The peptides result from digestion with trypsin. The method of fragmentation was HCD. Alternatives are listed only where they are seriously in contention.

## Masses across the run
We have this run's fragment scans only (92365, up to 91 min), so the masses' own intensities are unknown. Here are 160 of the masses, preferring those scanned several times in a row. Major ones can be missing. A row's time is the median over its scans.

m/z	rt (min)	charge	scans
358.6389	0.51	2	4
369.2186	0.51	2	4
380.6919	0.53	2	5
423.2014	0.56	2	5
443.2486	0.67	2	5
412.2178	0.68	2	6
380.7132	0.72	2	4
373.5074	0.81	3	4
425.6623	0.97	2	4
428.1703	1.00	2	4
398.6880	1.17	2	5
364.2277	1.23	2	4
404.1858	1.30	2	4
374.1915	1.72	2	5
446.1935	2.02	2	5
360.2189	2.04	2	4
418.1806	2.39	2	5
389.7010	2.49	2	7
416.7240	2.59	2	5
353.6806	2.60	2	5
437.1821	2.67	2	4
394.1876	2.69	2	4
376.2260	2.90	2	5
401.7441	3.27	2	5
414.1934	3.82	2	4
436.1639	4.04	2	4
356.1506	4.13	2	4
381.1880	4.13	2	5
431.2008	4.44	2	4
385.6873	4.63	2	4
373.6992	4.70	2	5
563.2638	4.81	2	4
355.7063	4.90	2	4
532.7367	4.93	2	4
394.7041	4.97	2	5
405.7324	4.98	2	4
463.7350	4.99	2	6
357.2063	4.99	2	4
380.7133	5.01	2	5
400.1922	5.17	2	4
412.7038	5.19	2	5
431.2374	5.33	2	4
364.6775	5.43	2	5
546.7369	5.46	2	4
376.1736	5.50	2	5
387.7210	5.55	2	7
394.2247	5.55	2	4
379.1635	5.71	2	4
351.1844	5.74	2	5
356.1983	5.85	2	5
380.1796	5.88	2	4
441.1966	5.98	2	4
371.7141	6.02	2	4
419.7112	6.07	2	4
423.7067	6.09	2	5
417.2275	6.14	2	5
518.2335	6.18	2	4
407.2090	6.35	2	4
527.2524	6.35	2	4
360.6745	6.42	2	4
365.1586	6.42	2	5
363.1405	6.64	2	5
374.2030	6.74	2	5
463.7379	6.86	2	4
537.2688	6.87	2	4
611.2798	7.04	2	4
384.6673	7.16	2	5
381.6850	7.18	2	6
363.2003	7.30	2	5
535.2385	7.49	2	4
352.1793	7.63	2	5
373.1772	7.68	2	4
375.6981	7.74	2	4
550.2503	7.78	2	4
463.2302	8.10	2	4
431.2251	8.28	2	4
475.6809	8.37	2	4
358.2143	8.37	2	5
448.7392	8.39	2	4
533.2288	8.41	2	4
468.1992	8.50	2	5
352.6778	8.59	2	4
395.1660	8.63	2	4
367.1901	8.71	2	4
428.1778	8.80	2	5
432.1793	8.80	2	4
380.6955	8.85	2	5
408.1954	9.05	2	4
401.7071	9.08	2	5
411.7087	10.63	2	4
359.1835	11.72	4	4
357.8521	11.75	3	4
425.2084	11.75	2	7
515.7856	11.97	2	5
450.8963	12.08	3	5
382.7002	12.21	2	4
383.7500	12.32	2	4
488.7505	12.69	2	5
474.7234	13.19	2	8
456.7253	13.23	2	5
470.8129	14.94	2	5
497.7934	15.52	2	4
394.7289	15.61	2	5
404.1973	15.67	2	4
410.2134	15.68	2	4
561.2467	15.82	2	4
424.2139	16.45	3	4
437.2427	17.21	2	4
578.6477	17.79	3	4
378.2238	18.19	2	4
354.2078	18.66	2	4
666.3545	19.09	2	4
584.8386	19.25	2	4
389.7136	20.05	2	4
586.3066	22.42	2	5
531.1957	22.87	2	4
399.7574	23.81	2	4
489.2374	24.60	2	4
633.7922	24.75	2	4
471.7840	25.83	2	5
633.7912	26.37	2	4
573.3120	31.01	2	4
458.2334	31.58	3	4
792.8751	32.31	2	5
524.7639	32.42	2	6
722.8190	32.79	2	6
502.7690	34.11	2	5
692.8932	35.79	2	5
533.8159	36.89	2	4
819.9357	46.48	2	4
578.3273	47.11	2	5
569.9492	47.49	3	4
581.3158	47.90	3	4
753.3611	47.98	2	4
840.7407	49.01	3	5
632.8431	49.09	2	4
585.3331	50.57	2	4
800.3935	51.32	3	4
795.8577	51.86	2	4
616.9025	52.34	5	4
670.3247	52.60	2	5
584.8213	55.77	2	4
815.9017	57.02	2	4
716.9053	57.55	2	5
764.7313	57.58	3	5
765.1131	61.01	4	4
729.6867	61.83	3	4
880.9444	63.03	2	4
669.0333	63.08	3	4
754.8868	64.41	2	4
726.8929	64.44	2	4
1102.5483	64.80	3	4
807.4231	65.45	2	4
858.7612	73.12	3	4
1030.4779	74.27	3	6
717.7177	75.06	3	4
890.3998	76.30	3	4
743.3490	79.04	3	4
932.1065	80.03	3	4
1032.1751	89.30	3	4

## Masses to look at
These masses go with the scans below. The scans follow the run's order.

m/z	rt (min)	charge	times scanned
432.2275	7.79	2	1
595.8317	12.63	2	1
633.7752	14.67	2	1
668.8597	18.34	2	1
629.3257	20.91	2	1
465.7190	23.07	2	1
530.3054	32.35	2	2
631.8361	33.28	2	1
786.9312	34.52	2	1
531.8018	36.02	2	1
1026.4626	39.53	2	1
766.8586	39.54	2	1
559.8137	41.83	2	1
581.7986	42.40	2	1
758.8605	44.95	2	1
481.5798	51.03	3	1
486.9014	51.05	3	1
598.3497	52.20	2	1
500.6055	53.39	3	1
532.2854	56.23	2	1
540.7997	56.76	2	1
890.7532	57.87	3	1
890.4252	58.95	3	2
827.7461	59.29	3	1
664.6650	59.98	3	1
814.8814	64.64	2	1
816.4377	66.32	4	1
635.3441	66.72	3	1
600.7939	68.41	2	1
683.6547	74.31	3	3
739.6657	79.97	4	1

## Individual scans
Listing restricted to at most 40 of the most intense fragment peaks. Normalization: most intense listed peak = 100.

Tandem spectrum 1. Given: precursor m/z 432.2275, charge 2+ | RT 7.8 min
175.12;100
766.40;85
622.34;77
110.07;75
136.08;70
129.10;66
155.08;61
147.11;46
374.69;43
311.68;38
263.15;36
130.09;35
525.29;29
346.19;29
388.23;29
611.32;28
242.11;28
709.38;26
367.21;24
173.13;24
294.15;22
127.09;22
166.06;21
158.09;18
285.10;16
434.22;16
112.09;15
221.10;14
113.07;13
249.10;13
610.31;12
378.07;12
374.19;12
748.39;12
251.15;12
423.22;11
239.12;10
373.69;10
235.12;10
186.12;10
First choice: PGSPHNVR (confidence 99%)
Assignments: y1 = 175.12 | y7 = 766.40 | y5 = 622.34 | imm(H) = 110.07 | b2 = 155.08 | y5^2+ = 311.68 | y4^2+ = 263.15 | y4 = 525.29 | y6-18^2+ = 346.19 | y3 = 388.23 | b3 = 242.11 | y6 = 709.38 | a2 = 127.09 | y1-17 = 158.09 | imm(R-17) = 112.09 | y7-18 = 748.39 | precursor-18^2+ = 423.22 | int(PH) = 235.12

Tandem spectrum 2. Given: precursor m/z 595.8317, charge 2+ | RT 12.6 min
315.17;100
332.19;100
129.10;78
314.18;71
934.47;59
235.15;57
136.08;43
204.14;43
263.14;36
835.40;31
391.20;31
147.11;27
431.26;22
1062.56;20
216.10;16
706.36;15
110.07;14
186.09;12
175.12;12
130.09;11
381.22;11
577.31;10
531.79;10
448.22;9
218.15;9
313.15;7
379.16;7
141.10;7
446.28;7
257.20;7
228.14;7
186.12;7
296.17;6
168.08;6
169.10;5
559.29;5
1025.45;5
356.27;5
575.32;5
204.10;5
First choice: KKVEMELGTR (confidence 99%)
Assignments: y8 = 934.47 | y7 = 835.40 | y9 = 1062.56 | y6 = 706.36 | y1 = 175.12 | y9^2+ = 531.79 | y4 = 446.28 | b2 = 257.20 | b3 = 356.27 | y5 = 575.32

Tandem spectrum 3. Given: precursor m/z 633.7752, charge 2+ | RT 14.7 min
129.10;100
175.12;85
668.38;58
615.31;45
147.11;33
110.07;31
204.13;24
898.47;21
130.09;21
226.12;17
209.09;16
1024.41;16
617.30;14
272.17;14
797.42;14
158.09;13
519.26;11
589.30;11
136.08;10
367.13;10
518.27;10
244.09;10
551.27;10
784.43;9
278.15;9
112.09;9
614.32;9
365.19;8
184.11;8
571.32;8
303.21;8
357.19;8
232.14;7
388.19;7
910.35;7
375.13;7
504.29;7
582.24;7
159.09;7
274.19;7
First choice: NKNDEDWSMK (confidence 99%)
Assignments: y1-18 = 129.10 | y1 = 147.11 | y1-17 = 130.09 | b2-17 = 226.12 | y8 = 1024.41 | y4 = 551.27 | y2 = 278.15 | y3 = 365.19 | b3 = 357.19 | y7 = 910.35 | imm(W) = 159.09

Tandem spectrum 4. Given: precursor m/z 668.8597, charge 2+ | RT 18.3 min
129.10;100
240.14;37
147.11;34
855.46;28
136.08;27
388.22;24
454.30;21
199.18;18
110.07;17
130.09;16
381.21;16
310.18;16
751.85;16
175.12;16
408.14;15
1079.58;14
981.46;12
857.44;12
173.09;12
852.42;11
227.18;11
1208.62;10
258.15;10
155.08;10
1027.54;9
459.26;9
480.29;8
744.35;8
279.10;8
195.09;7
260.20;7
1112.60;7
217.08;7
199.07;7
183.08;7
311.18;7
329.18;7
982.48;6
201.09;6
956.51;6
First choice: KEAAENTLVAYK (confidence 99%)
Assignments: y1-18 = 129.10 | b2-18 = 240.14 | y1 = 147.11 | imm(Y) = 136.08 | y1-17 = 130.09 | y3 = 381.21 | y2 = 310.18 | y10 = 1079.58 | b8 = 857.44 | y11 = 1208.62 | b2 = 258.15 | b10 = 1027.54 | y4 = 480.29 | b7 = 744.35 | b3-18 = 311.18 | b3 = 329.18 | b9 = 956.51

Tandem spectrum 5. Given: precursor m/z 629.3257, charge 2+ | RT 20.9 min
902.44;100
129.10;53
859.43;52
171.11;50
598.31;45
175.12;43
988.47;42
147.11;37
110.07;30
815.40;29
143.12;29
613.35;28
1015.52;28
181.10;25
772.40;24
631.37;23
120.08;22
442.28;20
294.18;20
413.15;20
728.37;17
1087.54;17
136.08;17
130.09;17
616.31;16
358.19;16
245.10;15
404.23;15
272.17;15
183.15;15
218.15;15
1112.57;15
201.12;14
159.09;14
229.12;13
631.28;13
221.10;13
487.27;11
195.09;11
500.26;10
First choice: VAVESGVENPTR (confidence 99%)
Assignments: y8 = 859.43 | b2 = 171.11 | y1 = 175.12 | y9 = 988.47 | a2 = 143.12 | y7 = 772.40 | y10 = 1087.54 | y5 = 616.31 | y4 = 487.27
Further peaks fit a co-eluting peptide: M(ox)PISSDLNNPR (2+), giving b2 = 245.10 | y2 = 272.17 | y4 = 500.26 | y5 = 613.35 | y6 = 728.37 | y7 = 815.40 | y8 = 902.44 | y9 = 1015.52 | y10 = 1112.57

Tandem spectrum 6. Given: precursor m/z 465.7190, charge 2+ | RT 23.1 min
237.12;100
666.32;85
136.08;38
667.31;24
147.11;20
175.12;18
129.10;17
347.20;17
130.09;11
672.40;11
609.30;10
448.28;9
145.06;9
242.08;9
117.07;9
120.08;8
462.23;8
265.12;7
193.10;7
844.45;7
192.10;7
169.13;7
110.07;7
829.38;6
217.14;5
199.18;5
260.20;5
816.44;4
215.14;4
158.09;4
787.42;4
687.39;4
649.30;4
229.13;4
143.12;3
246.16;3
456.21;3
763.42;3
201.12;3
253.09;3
First choice: TYGFDTAR (confidence 99%)
Assignments: a2 = 237.12 | y6 = 666.32 | imm(Y) = 136.08 | y1 = 175.12 | y3 = 347.20 | y5 = 609.30 | imm(F) = 120.08 | y4 = 462.23 | b2 = 265.12 | y1-17 = 158.09 | y6-17 = 649.30 | y2-17 = 229.13 | y2 = 246.16

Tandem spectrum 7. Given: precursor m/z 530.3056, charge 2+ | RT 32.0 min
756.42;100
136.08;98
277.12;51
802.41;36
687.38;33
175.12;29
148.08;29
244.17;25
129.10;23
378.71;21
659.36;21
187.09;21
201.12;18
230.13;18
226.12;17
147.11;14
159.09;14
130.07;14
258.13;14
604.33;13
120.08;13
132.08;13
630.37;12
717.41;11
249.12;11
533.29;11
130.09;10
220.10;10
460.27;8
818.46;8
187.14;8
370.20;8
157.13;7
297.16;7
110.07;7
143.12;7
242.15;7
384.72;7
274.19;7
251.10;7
First choice: GALTLASAEVK (confidence 90%)
Assignments: y1-18 = 129.10 | y1 = 147.11 | y6 = 604.33 | y7 = 717.41 | y5 = 533.29 | y1-17 = 130.09 | y8 = 818.46 | b3 = 242.15

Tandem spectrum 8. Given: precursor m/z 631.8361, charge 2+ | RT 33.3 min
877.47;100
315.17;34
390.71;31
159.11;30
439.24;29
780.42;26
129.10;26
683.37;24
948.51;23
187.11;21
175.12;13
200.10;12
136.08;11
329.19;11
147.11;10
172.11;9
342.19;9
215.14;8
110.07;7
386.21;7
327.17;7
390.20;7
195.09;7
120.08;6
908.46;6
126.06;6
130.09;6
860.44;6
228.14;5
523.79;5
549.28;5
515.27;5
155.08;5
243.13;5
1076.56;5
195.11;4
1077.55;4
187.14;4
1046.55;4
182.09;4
First choice: SVQAPPPAWPGR (confidence 99%)
Assignments: y8 = 877.47 | b3 = 315.17 | y7^2+ = 390.71 | a2 = 159.11 | y8^2+ = 439.24 | y7 = 780.42 | y6 = 683.37 | y9 = 948.51 | b2 = 187.11 | y1 = 175.12 | int(QA) = 200.10 | y3 = 329.19 | int(QA-28) = 172.11 | y6^2+ = 342.19 | b4 = 386.21 | y8-17 = 860.44 | int(VQ) = 228.14 | int(PPPAW) = 549.28 | y4 = 515.27 | int(PG) = 155.08 | y10 = 1076.56 | int(PP) = 195.11

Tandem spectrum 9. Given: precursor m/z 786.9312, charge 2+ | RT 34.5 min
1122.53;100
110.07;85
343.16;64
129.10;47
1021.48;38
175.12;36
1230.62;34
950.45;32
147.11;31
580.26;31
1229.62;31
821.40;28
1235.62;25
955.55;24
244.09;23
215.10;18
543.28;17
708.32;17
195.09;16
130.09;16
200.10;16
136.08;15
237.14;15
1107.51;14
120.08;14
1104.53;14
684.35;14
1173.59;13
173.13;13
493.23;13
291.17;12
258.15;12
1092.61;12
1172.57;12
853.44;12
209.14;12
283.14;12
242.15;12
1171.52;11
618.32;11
First choice: FPHVHPAAIDLVEK (confidence 90%)
Assignments: imm(H) = 110.07 | y1-18 = 129.10 | y1 = 147.11 | y9 = 955.55 | b10^2+ = 543.28 | y1-17 = 130.09 | imm(F) = 120.08 | y2-18 = 258.15 | y10 = 1092.61 | b5 = 618.32

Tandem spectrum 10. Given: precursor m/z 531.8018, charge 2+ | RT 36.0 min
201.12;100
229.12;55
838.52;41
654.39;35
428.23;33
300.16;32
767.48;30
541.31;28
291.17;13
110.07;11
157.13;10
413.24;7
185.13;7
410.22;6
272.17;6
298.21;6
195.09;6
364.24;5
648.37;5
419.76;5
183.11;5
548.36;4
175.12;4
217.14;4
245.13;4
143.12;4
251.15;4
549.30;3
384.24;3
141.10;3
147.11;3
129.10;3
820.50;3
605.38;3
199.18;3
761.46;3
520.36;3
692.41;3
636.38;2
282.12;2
First choice: GLMLVTATTR (confidence 65%)
Assignments: y6 = 648.37 | y1 = 175.12 | a2 = 143.12 | y5 = 549.30 | y7 = 761.46

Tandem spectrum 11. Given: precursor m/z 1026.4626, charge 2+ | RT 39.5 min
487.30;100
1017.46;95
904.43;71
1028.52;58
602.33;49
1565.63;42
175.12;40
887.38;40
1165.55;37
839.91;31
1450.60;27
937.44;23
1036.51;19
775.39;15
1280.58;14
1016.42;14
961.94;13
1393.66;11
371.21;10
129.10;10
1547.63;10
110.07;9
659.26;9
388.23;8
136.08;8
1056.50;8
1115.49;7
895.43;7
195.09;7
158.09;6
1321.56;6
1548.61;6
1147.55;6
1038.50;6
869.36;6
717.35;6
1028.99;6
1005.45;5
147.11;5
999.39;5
First choice: EDEERLDEVGYDDVGGVR (confidence 99%)
Assignments: y5 = 487.30 | precursor-18^2+ = 1017.46 | y16^2+ = 904.43 | y6 = 602.33 | b13 = 1565.63 | y1 = 175.12 | b7 = 887.38 | y11 = 1165.55 | y15^2+ = 839.91 | b12 = 1450.60 | y9 = 937.44 | y10 = 1036.51 | y14^2+ = 775.39 | y12 = 1280.58 | b8 = 1016.42 | y17^2+ = 961.94 | y13 = 1393.66 | y4-17 = 371.21 | b13-18 = 1547.63 | b5 = 659.26 | y4 = 388.23 | imm(Y) = 136.08 | b9 = 1115.49 | y16-18^2+ = 895.43 | y1-17 = 158.09 | b13-17 = 1548.61 | b7-18 = 869.36 | y7 = 717.35 | b8-17 = 999.39

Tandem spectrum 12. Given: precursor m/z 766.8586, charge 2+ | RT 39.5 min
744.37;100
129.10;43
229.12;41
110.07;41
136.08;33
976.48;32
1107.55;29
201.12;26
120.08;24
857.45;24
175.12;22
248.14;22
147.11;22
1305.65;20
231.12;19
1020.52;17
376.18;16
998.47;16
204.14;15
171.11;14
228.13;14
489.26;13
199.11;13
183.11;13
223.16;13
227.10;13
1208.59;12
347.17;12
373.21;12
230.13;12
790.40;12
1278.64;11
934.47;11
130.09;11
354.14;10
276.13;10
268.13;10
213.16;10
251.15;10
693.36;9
First choice: QFASTGSAFM(ox)IGDGK (confidence 99%)
Assignments: y1-18 = 129.10 | imm(F) = 120.08 | a2 = 248.14 | y1 = 147.11 | y4 = 376.18 | y10 = 998.47 | y2 = 204.14 | y5 = 489.26 | b3 = 347.17 | y10-64 = 934.47 | y1-17 = 130.09 | b2 = 276.13
Further peaks fit a co-eluting peptide: INPTSYLPSNPSSR (2+), giving y1 = 175.12 | b2 = 228.13 | y7 = 744.37 | y8 = 857.45 | y9 = 1020.52 | y10 = 1107.55 | y11 = 1208.59 | y12 = 1305.65

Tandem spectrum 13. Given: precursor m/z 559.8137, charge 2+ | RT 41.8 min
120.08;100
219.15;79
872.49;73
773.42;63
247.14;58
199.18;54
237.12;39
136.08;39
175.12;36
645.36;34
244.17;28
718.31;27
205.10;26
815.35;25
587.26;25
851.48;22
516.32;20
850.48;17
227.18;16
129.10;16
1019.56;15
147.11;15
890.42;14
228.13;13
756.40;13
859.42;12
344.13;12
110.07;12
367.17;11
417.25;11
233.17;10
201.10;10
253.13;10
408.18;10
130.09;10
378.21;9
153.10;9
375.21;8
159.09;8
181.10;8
First choice: VFVQEVLER (confidence 99%)
Assignments: imm(F) = 120.08 | a2 = 219.15 | y7 = 872.49 | y6 = 773.42 | b2 = 247.14 | y1 = 175.12 | y5 = 645.36 | y4 = 516.32 | y8 = 1019.56 | int(VQ) = 228.13 | y6-17 = 756.40 | y3 = 417.25 | y6-18^2+ = 378.21 | int(FVQ) = 375.21

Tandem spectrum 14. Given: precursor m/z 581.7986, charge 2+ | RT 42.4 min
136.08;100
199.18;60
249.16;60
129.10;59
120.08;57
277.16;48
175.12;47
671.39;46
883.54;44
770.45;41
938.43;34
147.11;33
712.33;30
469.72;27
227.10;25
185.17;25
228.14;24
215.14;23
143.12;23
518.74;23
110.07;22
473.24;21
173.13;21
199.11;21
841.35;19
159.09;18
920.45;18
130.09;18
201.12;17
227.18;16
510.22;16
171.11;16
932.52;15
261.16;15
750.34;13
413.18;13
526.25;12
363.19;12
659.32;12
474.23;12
First choice: LNYIWPDNK (confidence 99%)
Assignments: imm(Y) = 136.08 | y1-18 = 129.10 | y1 = 147.11 | b2 = 228.14 | y4 = 473.24 | imm(W) = 159.09 | y1-17 = 130.09 | y2 = 261.16 | y5 = 659.32

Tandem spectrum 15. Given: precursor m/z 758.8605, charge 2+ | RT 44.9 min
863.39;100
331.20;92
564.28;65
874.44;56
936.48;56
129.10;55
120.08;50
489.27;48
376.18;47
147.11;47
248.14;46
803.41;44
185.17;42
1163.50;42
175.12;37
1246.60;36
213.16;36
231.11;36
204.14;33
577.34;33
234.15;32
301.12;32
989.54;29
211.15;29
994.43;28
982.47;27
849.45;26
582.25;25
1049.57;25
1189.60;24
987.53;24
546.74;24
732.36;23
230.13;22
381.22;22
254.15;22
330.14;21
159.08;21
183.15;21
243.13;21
Relative to scan 12, the neutral mass is about 16.00 Da lighter. Shared peaks include scan 12's y1, y2, y4 and y5. Moved by the same mass: that scan's y10 to 982.47.
First choice: QFASTGSAFMIGDGK (confidence 90%)
Assignments: y1-18 = 129.10 | imm(F) = 120.08 | y5 = 489.27 | y4 = 376.18 | y1 = 147.11 | a2 = 248.14 | y2 = 204.14 | y10 = 982.47 | b3-17 = 330.14

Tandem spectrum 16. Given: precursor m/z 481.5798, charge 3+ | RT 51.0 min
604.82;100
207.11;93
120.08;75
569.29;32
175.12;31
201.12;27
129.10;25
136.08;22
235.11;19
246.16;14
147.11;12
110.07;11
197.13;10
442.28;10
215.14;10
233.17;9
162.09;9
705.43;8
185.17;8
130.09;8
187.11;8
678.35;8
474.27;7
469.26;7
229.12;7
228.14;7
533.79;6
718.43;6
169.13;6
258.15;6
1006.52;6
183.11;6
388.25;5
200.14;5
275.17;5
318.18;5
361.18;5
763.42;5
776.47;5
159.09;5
First choice: SFAAEEISAQVLR and a sodium ion in place of a proton (+21.982 Da), position not fixed by the fragments (confidence 90%)
Assignments: y11^2+ = 604.82 | a2 = 207.11 | imm(F) = 120.08 | y10^2+ = 569.29 | y1 = 175.12 | int(IS) = 201.12 | b2 = 235.11 | y12^2+ = 678.35 | y8^2+ = 469.26 | int(QV) = 228.14 | y9^2+ = 533.79 | int(IS-18) = 183.11 | int(QV-28) = 200.14

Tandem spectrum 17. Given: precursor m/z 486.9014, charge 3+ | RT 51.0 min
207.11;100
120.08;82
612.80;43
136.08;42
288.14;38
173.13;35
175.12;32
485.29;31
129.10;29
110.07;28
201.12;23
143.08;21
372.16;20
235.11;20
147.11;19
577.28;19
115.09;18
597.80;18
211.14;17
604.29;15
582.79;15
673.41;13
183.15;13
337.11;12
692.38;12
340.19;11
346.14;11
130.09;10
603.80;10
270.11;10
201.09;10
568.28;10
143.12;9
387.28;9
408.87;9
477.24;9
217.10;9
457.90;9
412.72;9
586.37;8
Relative to scan 16, the neutral mass is about 15.96 Da heavier. The peaks in common include that scan's b2 and y1. Shifted by that mass, divided by the ion's charge: scan 16's y8^2+ to 477.24, y10^2+ to 577.28, y11^2+ to 612.80.
First choice: SFAAEEISAQVLR with a calcium ion in place of two protons (+37.947 Da); the site is not settled (confidence 90%)
Assignments: a2 = 207.11 | imm(F) = 120.08 | y11^2+ = 612.80 | b3-18 = 288.14 | int(IS-28) = 173.13 | y1 = 175.12 | int(IS) = 201.12 | int(AA) = 143.08 | b2 = 235.11 | y10^2+ = 577.28 | int(AA-28) = 115.09 | y11-17^2+ = 604.29 | y6 = 673.41 | y11-18^2+ = 603.80 | int(AE) = 201.09 | y10-18^2+ = 568.28 | y3 = 387.28 | y11^3+ = 408.87 | y8^2+ = 477.24 | b2-18 = 217.10 | y12^3+ = 457.90 | y5 = 586.37

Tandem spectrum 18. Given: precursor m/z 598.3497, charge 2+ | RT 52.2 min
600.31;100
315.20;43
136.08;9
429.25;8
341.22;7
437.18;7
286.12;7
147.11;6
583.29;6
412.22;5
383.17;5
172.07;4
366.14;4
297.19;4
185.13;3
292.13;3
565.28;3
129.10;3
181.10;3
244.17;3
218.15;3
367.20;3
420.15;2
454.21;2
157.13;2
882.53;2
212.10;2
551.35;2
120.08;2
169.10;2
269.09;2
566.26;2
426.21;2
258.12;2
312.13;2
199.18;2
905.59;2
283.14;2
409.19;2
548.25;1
First choice: IAEPLLSDLPK (confidence 90%)
Assignments: y1 = 147.11 | b2 = 185.13 | y1-18 = 129.10 | y2 = 244.17 | a2 = 157.13 | y8 = 882.53

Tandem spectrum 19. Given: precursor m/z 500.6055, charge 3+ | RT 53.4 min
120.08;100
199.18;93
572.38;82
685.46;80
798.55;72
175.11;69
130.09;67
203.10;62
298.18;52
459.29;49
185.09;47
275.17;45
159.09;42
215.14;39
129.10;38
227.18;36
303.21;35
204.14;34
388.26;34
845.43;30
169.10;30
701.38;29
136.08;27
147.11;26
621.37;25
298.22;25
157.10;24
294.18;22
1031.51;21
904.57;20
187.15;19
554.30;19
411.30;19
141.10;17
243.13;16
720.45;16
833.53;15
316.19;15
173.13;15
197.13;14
First choice: LILEWGSPWDKR (confidence 90%)
Assignments: a2 = 199.18 | imm(W) = 159.09 | b2 = 227.18 | y2 = 303.21 | y7 = 845.43 | y5 = 701.38 | y8 = 1031.51
Further peaks fit a co-eluting peptide: TTLLLALAGK (2+), giving y1 = 147.11 | b2 = 203.10 | y2 = 204.14 | y3 = 275.17 | b3 = 316.19 | y4 = 388.26 | y5 = 459.29 | y6 = 572.38 | y7 = 685.46 | y8 = 798.55

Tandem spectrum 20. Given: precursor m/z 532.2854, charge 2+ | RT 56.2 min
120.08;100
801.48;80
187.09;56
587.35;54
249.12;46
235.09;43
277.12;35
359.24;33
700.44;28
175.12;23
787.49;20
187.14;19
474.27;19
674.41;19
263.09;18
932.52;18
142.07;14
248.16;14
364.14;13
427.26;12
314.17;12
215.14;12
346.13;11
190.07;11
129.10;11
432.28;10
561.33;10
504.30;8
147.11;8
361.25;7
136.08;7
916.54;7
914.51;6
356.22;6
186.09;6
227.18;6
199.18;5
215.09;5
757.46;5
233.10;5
First choice: MMTIIDLAR (confidence 50%) or MMTLIDLAR (confidence 50%)
Assignments (top candidate): y7 = 801.48 | y5 = 587.35 | a2 = 235.09 | y3 = 359.24 | y6 = 700.44 | y1 = 175.12 | int(TI-28) = 187.14 | y4 = 474.27 | b2 = 263.09 | y8 = 932.52 | b3 = 364.14 | int(TI) = 215.14 | b3-18 = 346.13 | y8-18 = 914.51 | int(II) = 227.18 | int(II-28) = 199.18 | int(MT-18) = 215.09 | int(MT) = 233.10

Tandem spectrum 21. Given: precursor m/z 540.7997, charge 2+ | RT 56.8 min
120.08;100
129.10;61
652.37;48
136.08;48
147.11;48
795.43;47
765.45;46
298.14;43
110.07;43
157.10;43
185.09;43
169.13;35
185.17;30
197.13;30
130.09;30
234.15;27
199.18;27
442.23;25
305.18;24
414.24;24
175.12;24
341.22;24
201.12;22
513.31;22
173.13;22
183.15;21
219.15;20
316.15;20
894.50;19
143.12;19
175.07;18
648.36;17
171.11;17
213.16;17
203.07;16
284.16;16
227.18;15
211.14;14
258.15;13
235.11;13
First choice: DSILISFASK (confidence 99%)
Assignments: imm(F) = 120.08 | y1-18 = 129.10 | y6 = 652.37 | y1 = 147.11 | y7 = 765.45 | b3-18 = 298.14 | y1-17 = 130.09 | y2 = 234.15 | y3 = 305.18 | b3 = 316.15 | a2 = 175.07 | b2 = 203.07

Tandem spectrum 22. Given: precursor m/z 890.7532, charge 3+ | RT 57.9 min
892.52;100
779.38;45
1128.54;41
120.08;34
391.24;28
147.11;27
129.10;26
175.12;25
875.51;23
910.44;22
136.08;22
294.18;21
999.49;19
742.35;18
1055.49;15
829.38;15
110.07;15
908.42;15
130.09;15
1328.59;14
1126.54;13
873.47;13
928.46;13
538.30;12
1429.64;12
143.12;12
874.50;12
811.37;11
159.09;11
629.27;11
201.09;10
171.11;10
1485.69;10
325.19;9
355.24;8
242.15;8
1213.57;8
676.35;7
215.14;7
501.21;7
First choice: AYHEQLSVAEITN(deam)SAFEPSSMMVK (confidence 99%)
Assignments: y7 = 779.38 | b10 = 1128.54 | imm(F) = 120.08 | y1 = 147.11 | y1-18 = 129.10 | b8-18 = 910.44 | imm(Y) = 136.08 | b9 = 999.49 | b6 = 742.35 | y9 = 1055.49 | b7 = 829.38 | imm(H) = 110.07 | y8 = 908.42 | y1-17 = 130.09 | y12 = 1328.59 | y10 = 1126.54 | b8 = 928.46 | y13 = 1429.64 | int(VA-28) = 143.12 | b7-18 = 811.37 | b5 = 629.27 | int(AE) = 201.09 | int(VA) = 171.11 | int(QL) = 242.15 | y11 = 1213.57 | int(IT) = 215.14 | b4 = 501.21

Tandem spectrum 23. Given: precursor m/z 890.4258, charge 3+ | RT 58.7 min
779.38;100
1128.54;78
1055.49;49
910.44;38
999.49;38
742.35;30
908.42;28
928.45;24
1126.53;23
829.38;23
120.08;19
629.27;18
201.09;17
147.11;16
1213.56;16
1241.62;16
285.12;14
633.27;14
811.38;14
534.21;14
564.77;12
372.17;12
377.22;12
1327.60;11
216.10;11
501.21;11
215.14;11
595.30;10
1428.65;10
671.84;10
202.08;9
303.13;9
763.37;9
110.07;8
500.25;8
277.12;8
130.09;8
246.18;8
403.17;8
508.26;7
Compared with scan 22, the neutral mass is about 0.98 Da lighter. Shared peaks include that scan's b9, b10, y1, y7, y8, y9, y10 and y11. Moved by the same mass: scan 22's y12 to 1327.60, y13 to 1428.65.
First choice: AYHEQLSVAEITNSAFEPSSMMVK (confidence 99%)
Assignments: y7 = 779.38 | b10 = 1128.54 | y9 = 1055.49 | b8-18 = 910.44 | b9 = 999.49 | b6 = 742.35 | y8 = 908.42 | b8 = 928.45 | y10 = 1126.53 | b7 = 829.38 | imm(F) = 120.08 | b5 = 629.27 | int(AE) = 201.09 | y1 = 147.11 | y11 = 1213.56 | b11 = 1241.62 | int(TNS-18) = 285.12 | int(PSSMMV) = 633.27 | b7-18 = 811.38 | int(PSSMM) = 534.21 | b10^2+ = 564.77 | b3 = 372.17 | y3 = 377.22 | y12 = 1327.60 | int(TN) = 216.10 | b4 = 501.21 | int(IT) = 215.14 | y5 = 595.30 | y13 = 1428.65 | b12^2+ = 671.84 | int(NS) = 202.08 | int(TNS) = 303.13 | b14-18^2+ = 763.37 | imm(H) = 110.07 | b9^2+ = 500.25 | int(FE) = 277.12 | y1-17 = 130.09 | y2 = 246.18 | int(PSSM) = 403.17 | y4 = 508.26

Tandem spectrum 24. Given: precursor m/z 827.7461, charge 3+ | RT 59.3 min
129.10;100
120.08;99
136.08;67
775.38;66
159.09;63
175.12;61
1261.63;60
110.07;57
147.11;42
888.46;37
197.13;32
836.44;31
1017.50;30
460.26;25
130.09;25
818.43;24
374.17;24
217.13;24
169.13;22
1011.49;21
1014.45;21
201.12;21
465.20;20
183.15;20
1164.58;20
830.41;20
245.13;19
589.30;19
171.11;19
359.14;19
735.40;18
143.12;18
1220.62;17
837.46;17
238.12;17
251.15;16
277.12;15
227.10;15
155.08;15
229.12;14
First choice: HILHAYTPGTEPFEIWEGLDR (confidence 99%)
Assignments: imm(F) = 120.08 | imm(Y) = 136.08 | y6 = 775.38 | imm(W) = 159.09 | y1 = 175.12 | y10 = 1261.63 | imm(H) = 110.07 | y7 = 888.46 | b7 = 836.44 | y8 = 1017.50 | y4 = 460.26 | b7-18 = 818.43 | int(EPF) = 374.17 | int(PF-28) = 217.13 | b17^2+ = 1011.49 | int(LD-28) = 201.12 | y9 = 1164.58 | int(PF) = 245.13 | y5 = 589.30 | int(GL) = 171.11 | b6 = 735.40 | int(GL-28) = 143.12 | b11 = 1220.62 | b2 = 251.15 | int(FE) = 277.12 | int(EP) = 227.10 | int(PG) = 155.08 | int(LD) = 229.12

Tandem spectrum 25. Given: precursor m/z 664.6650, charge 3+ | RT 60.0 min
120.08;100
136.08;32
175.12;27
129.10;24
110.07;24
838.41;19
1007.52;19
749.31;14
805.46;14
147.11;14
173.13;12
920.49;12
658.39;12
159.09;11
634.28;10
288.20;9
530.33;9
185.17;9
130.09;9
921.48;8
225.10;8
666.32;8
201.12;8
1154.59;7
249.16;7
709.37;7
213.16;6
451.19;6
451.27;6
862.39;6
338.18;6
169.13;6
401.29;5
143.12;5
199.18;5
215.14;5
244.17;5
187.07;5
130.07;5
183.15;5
First choice: HSLIGGSGEFSDFQEILR (confidence 99%)
Assignments: imm(F) = 120.08 | y1 = 175.12 | imm(H) = 110.07 | b9 = 838.41 | y8 = 1007.52 | y6 = 805.46 | int(SL-28) = 173.13 | y7 = 920.49 | y5 = 658.39 | y2 = 288.20 | y4 = 530.33 | b2 = 225.10 | int(SL) = 201.12 | y9 = 1154.59 | b8 = 709.37 | b4 = 451.27 | b3 = 338.18 | y3 = 401.29 | int(GE) = 187.07

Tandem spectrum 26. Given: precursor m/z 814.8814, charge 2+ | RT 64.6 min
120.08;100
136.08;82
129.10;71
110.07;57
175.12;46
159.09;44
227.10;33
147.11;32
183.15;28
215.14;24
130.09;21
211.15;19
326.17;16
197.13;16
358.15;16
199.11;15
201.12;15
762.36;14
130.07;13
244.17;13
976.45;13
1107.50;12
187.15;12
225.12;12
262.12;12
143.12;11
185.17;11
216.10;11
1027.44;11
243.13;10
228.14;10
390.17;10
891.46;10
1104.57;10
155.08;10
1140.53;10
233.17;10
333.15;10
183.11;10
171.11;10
First choice: YPEVIDFYEYYK (confidence 90%)
Assignments: imm(F) = 120.08 | imm(Y) = 136.08 | y1-18 = 129.10 | y1 = 147.11 | y1-17 = 130.09 | y7 = 1027.44 | b3 = 390.17 | y8 = 1140.53

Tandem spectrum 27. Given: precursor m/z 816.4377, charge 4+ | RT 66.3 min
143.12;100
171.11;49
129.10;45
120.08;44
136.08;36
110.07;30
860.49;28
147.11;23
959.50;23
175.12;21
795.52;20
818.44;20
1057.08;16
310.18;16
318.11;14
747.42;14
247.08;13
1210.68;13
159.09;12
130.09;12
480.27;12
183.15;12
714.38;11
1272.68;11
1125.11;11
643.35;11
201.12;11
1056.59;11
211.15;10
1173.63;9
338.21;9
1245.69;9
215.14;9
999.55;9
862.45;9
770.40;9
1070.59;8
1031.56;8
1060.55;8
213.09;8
First choice: AVMDAATIAGLHPLHLIHETTATALAYGIYK (confidence 90%)
Assignments: a2 = 143.12 | b2 = 171.11 | y1-18 = 129.10 | imm(Y) = 136.08 | imm(H) = 110.07 | y1 = 147.11 | y19^2+ M+1 = 1057.08 | y2 = 310.18 | int(MDA) = 318.11 | int(MD) = 247.08 | y1-17 = 130.09 | int(PL-28) = 183.15 | y6 = 714.38 | y12 = 1272.68 | y20^2+ = 1125.11 | y5 = 643.35 | y19^2+ = 1056.59 | int(PL) = 211.15 | y23^2+ = 1245.69 | int(TI) = 215.14 | y9 = 999.55 | y10 = 1070.59 | y29^3+ = 1031.56

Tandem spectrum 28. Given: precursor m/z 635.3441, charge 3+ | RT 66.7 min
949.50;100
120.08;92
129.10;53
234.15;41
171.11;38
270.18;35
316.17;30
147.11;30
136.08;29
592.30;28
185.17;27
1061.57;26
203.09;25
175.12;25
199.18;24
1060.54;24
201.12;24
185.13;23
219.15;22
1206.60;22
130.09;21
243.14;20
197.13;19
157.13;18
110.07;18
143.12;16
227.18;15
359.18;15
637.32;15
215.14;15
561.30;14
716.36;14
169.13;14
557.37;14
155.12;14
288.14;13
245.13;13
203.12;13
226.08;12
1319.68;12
First choice: LGVMALLEQPFIKDDSK (confidence 99%)
Assignments: y8 = 949.50 | imm(F) = 120.08 | y1-18 = 129.10 | y2 = 234.15 | b2 = 171.11 | b3 = 270.18 | int(MAL) = 316.17 | y1 = 147.11 | y5 = 592.30 | int(MA) = 203.09 | int(LL-28) = 199.18 | y9-17 = 1060.54 | int(AL) = 185.13 | y10 = 1206.60 | y1-17 = 130.09 | int(LE) = 243.14 | int(AL-28) = 157.13 | a2 = 143.12 | int(LL) = 227.18 | int(GVMA) = 359.18 | int(LE-28) = 215.14 | int(PFIKDD) = 716.36 | y5-17^2+ = 288.14 | int(PF) = 245.13

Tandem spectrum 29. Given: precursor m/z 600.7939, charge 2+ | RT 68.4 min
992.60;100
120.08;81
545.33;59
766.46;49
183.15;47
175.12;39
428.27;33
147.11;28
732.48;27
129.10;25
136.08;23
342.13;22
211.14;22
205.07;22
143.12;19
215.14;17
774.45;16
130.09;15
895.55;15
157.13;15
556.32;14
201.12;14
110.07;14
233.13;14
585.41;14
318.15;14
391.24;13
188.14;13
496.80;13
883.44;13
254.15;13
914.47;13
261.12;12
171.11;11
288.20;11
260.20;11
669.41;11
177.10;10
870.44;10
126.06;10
First choice: M(ox)GLFDMVMIK (confidence 99%)
Assignments: imm(F) = 120.08 | y1 = 147.11 | y1-18 = 129.10 | b2 = 205.07 | y1-17 = 130.09 | b3 = 318.15 | y3 = 391.24 | y7 = 883.44 | b3-64 = 254.15 | y2 = 260.20

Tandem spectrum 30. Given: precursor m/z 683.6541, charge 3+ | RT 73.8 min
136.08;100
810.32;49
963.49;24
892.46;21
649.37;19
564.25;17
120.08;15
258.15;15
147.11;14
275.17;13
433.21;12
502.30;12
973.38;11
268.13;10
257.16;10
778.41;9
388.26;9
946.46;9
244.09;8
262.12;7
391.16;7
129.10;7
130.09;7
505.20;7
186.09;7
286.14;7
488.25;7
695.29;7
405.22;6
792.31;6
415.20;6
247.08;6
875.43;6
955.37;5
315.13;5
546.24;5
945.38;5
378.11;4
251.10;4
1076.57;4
First choice: PSTFMMDYLANEFNIQK (confidence 99%)
Assignments: imm(Y) = 136.08 | b7 = 810.32 | y8 = 963.49 | y7 = 892.46 | y5 = 649.37 | b5 = 564.25 | imm(F) = 120.08 | a3 = 258.15 | y1 = 147.11 | y2 = 275.17 | b4 = 433.21 | y4 = 502.30 | b8 = 973.38 | b3-18 = 268.13 | y2-18 = 257.16 | y6 = 778.41 | y3 = 388.26 | y8-17 = 946.46 | int(NE) = 244.09 | int(FN) = 262.12 | int(NEF) = 391.16 | y1-18 = 129.10 | y1-17 = 130.09 | int(NEFN) = 505.20 | int(AN) = 186.09 | b3 = 286.14 | b6 = 695.29 | a4 = 405.22 | b7-18 = 792.31 | b4-18 = 415.20 | int(MD) = 247.08 | y7-17 = 875.43 | b8-18 = 955.37 | int(ANE) = 315.13 | b5-18 = 546.24 | a8 = 945.38 | int(MMD) = 378.11 | y9 = 1076.57

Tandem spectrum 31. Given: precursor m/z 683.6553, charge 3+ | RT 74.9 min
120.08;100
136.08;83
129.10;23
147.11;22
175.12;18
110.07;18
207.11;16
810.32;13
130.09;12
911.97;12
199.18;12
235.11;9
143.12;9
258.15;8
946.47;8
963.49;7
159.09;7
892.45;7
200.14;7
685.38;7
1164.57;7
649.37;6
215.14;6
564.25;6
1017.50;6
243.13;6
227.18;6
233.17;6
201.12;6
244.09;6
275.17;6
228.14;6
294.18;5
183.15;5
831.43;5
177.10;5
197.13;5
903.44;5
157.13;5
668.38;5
The same precursor as scan 30. Recurring here: scan 30's b5, b7, y1, y2, y5, y7 and y8.
First choice: PSTFMMDYLANEFNIQK (confidence 90%)
Assignments: imm(F) = 120.08 | imm(Y) = 136.08 | y1-18 = 129.10 | y1 = 147.11 | b7 = 810.32 | y1-17 = 130.09 | a3 = 258.15 | y8-17 = 946.47 | y8 = 963.49 | y7 = 892.45 | int(NI-28) = 200.14 | y5 = 649.37 | b5 = 564.25 | int(NE) = 244.09 | y2 = 275.17 | int(NI) = 228.14

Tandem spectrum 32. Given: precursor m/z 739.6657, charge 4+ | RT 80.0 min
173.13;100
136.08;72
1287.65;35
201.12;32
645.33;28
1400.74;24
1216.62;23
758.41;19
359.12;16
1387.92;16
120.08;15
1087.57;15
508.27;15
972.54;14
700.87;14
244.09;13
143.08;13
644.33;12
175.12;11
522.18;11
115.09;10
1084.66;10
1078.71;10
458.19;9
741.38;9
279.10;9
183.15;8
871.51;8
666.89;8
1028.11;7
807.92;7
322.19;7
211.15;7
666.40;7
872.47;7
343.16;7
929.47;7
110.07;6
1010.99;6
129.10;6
First choice: AAAGTMDGIIDTVSAGHPIVPLLELLKPR (confidence 60%)
Assignments: y12 = 1387.92 | b2 = 143.08 | y1 = 175.12 | a2 = 115.09 | y20^2+ = 1084.66 | y9 = 1078.71 | y19^2+ = 1028.11 | imm(H) = 110.07

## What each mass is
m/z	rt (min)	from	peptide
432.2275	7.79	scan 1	PGSPHNVR
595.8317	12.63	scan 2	KKVEMELGTR
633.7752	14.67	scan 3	NKNDEDWSMK
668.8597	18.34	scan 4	KEAAENTLVAYK
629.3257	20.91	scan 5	VAVESGVENPTR
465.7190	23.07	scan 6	TYGFDTAR
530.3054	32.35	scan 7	GALTLASAEVK
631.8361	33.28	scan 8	SVQAPPPAWPGR
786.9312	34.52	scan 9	FPHVHPAAIDLVEK
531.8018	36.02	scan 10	GLMLVTATTR (uncertain)
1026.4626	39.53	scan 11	EDEERLDEVGYDDVGGVR
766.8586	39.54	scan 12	QFASTGSAFM(ox)IGDGK
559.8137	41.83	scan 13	VFVQEVLER
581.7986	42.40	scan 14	LNYIWPDNK
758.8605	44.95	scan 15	QFASTGSAFMIGDGK
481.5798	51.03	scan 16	SFAAEEISAQVLR and a sodium ion in place of a proton (+21.982 Da), position not fixed by the fragments
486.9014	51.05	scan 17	SFAAEEISAQVLR + a calcium ion in place of two protons (+37.947 Da) (site open)
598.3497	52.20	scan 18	IAEPLLSDLPK
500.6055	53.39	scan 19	LILEWGSPWDKR
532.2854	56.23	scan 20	MMTIIDLAR (I or L uncertain)
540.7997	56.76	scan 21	DSILISFASK
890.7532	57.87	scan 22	AYHEQLSVAEITN(deam)SAFEPSSMMVK
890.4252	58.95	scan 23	AYHEQLSVAEITNSAFEPSSMMVK
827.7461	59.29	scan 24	HILHAYTPGTEPFEIWEGLDR
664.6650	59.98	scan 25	HSLIGGSGEFSDFQEILR
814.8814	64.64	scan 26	YPEVIDFYEYYK
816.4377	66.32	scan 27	AVMDAATIAGLHPLHLIHETTATALAYGIYK
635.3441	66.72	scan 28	LGVMALLEQPFIKDDSK
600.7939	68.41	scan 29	M(ox)GLFDMVMIK
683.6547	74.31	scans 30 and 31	PSTFMMDYLANEFNIQK
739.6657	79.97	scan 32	AAAGTMDGIIDTVSAGHPIVPLLELLKPR (uncertain)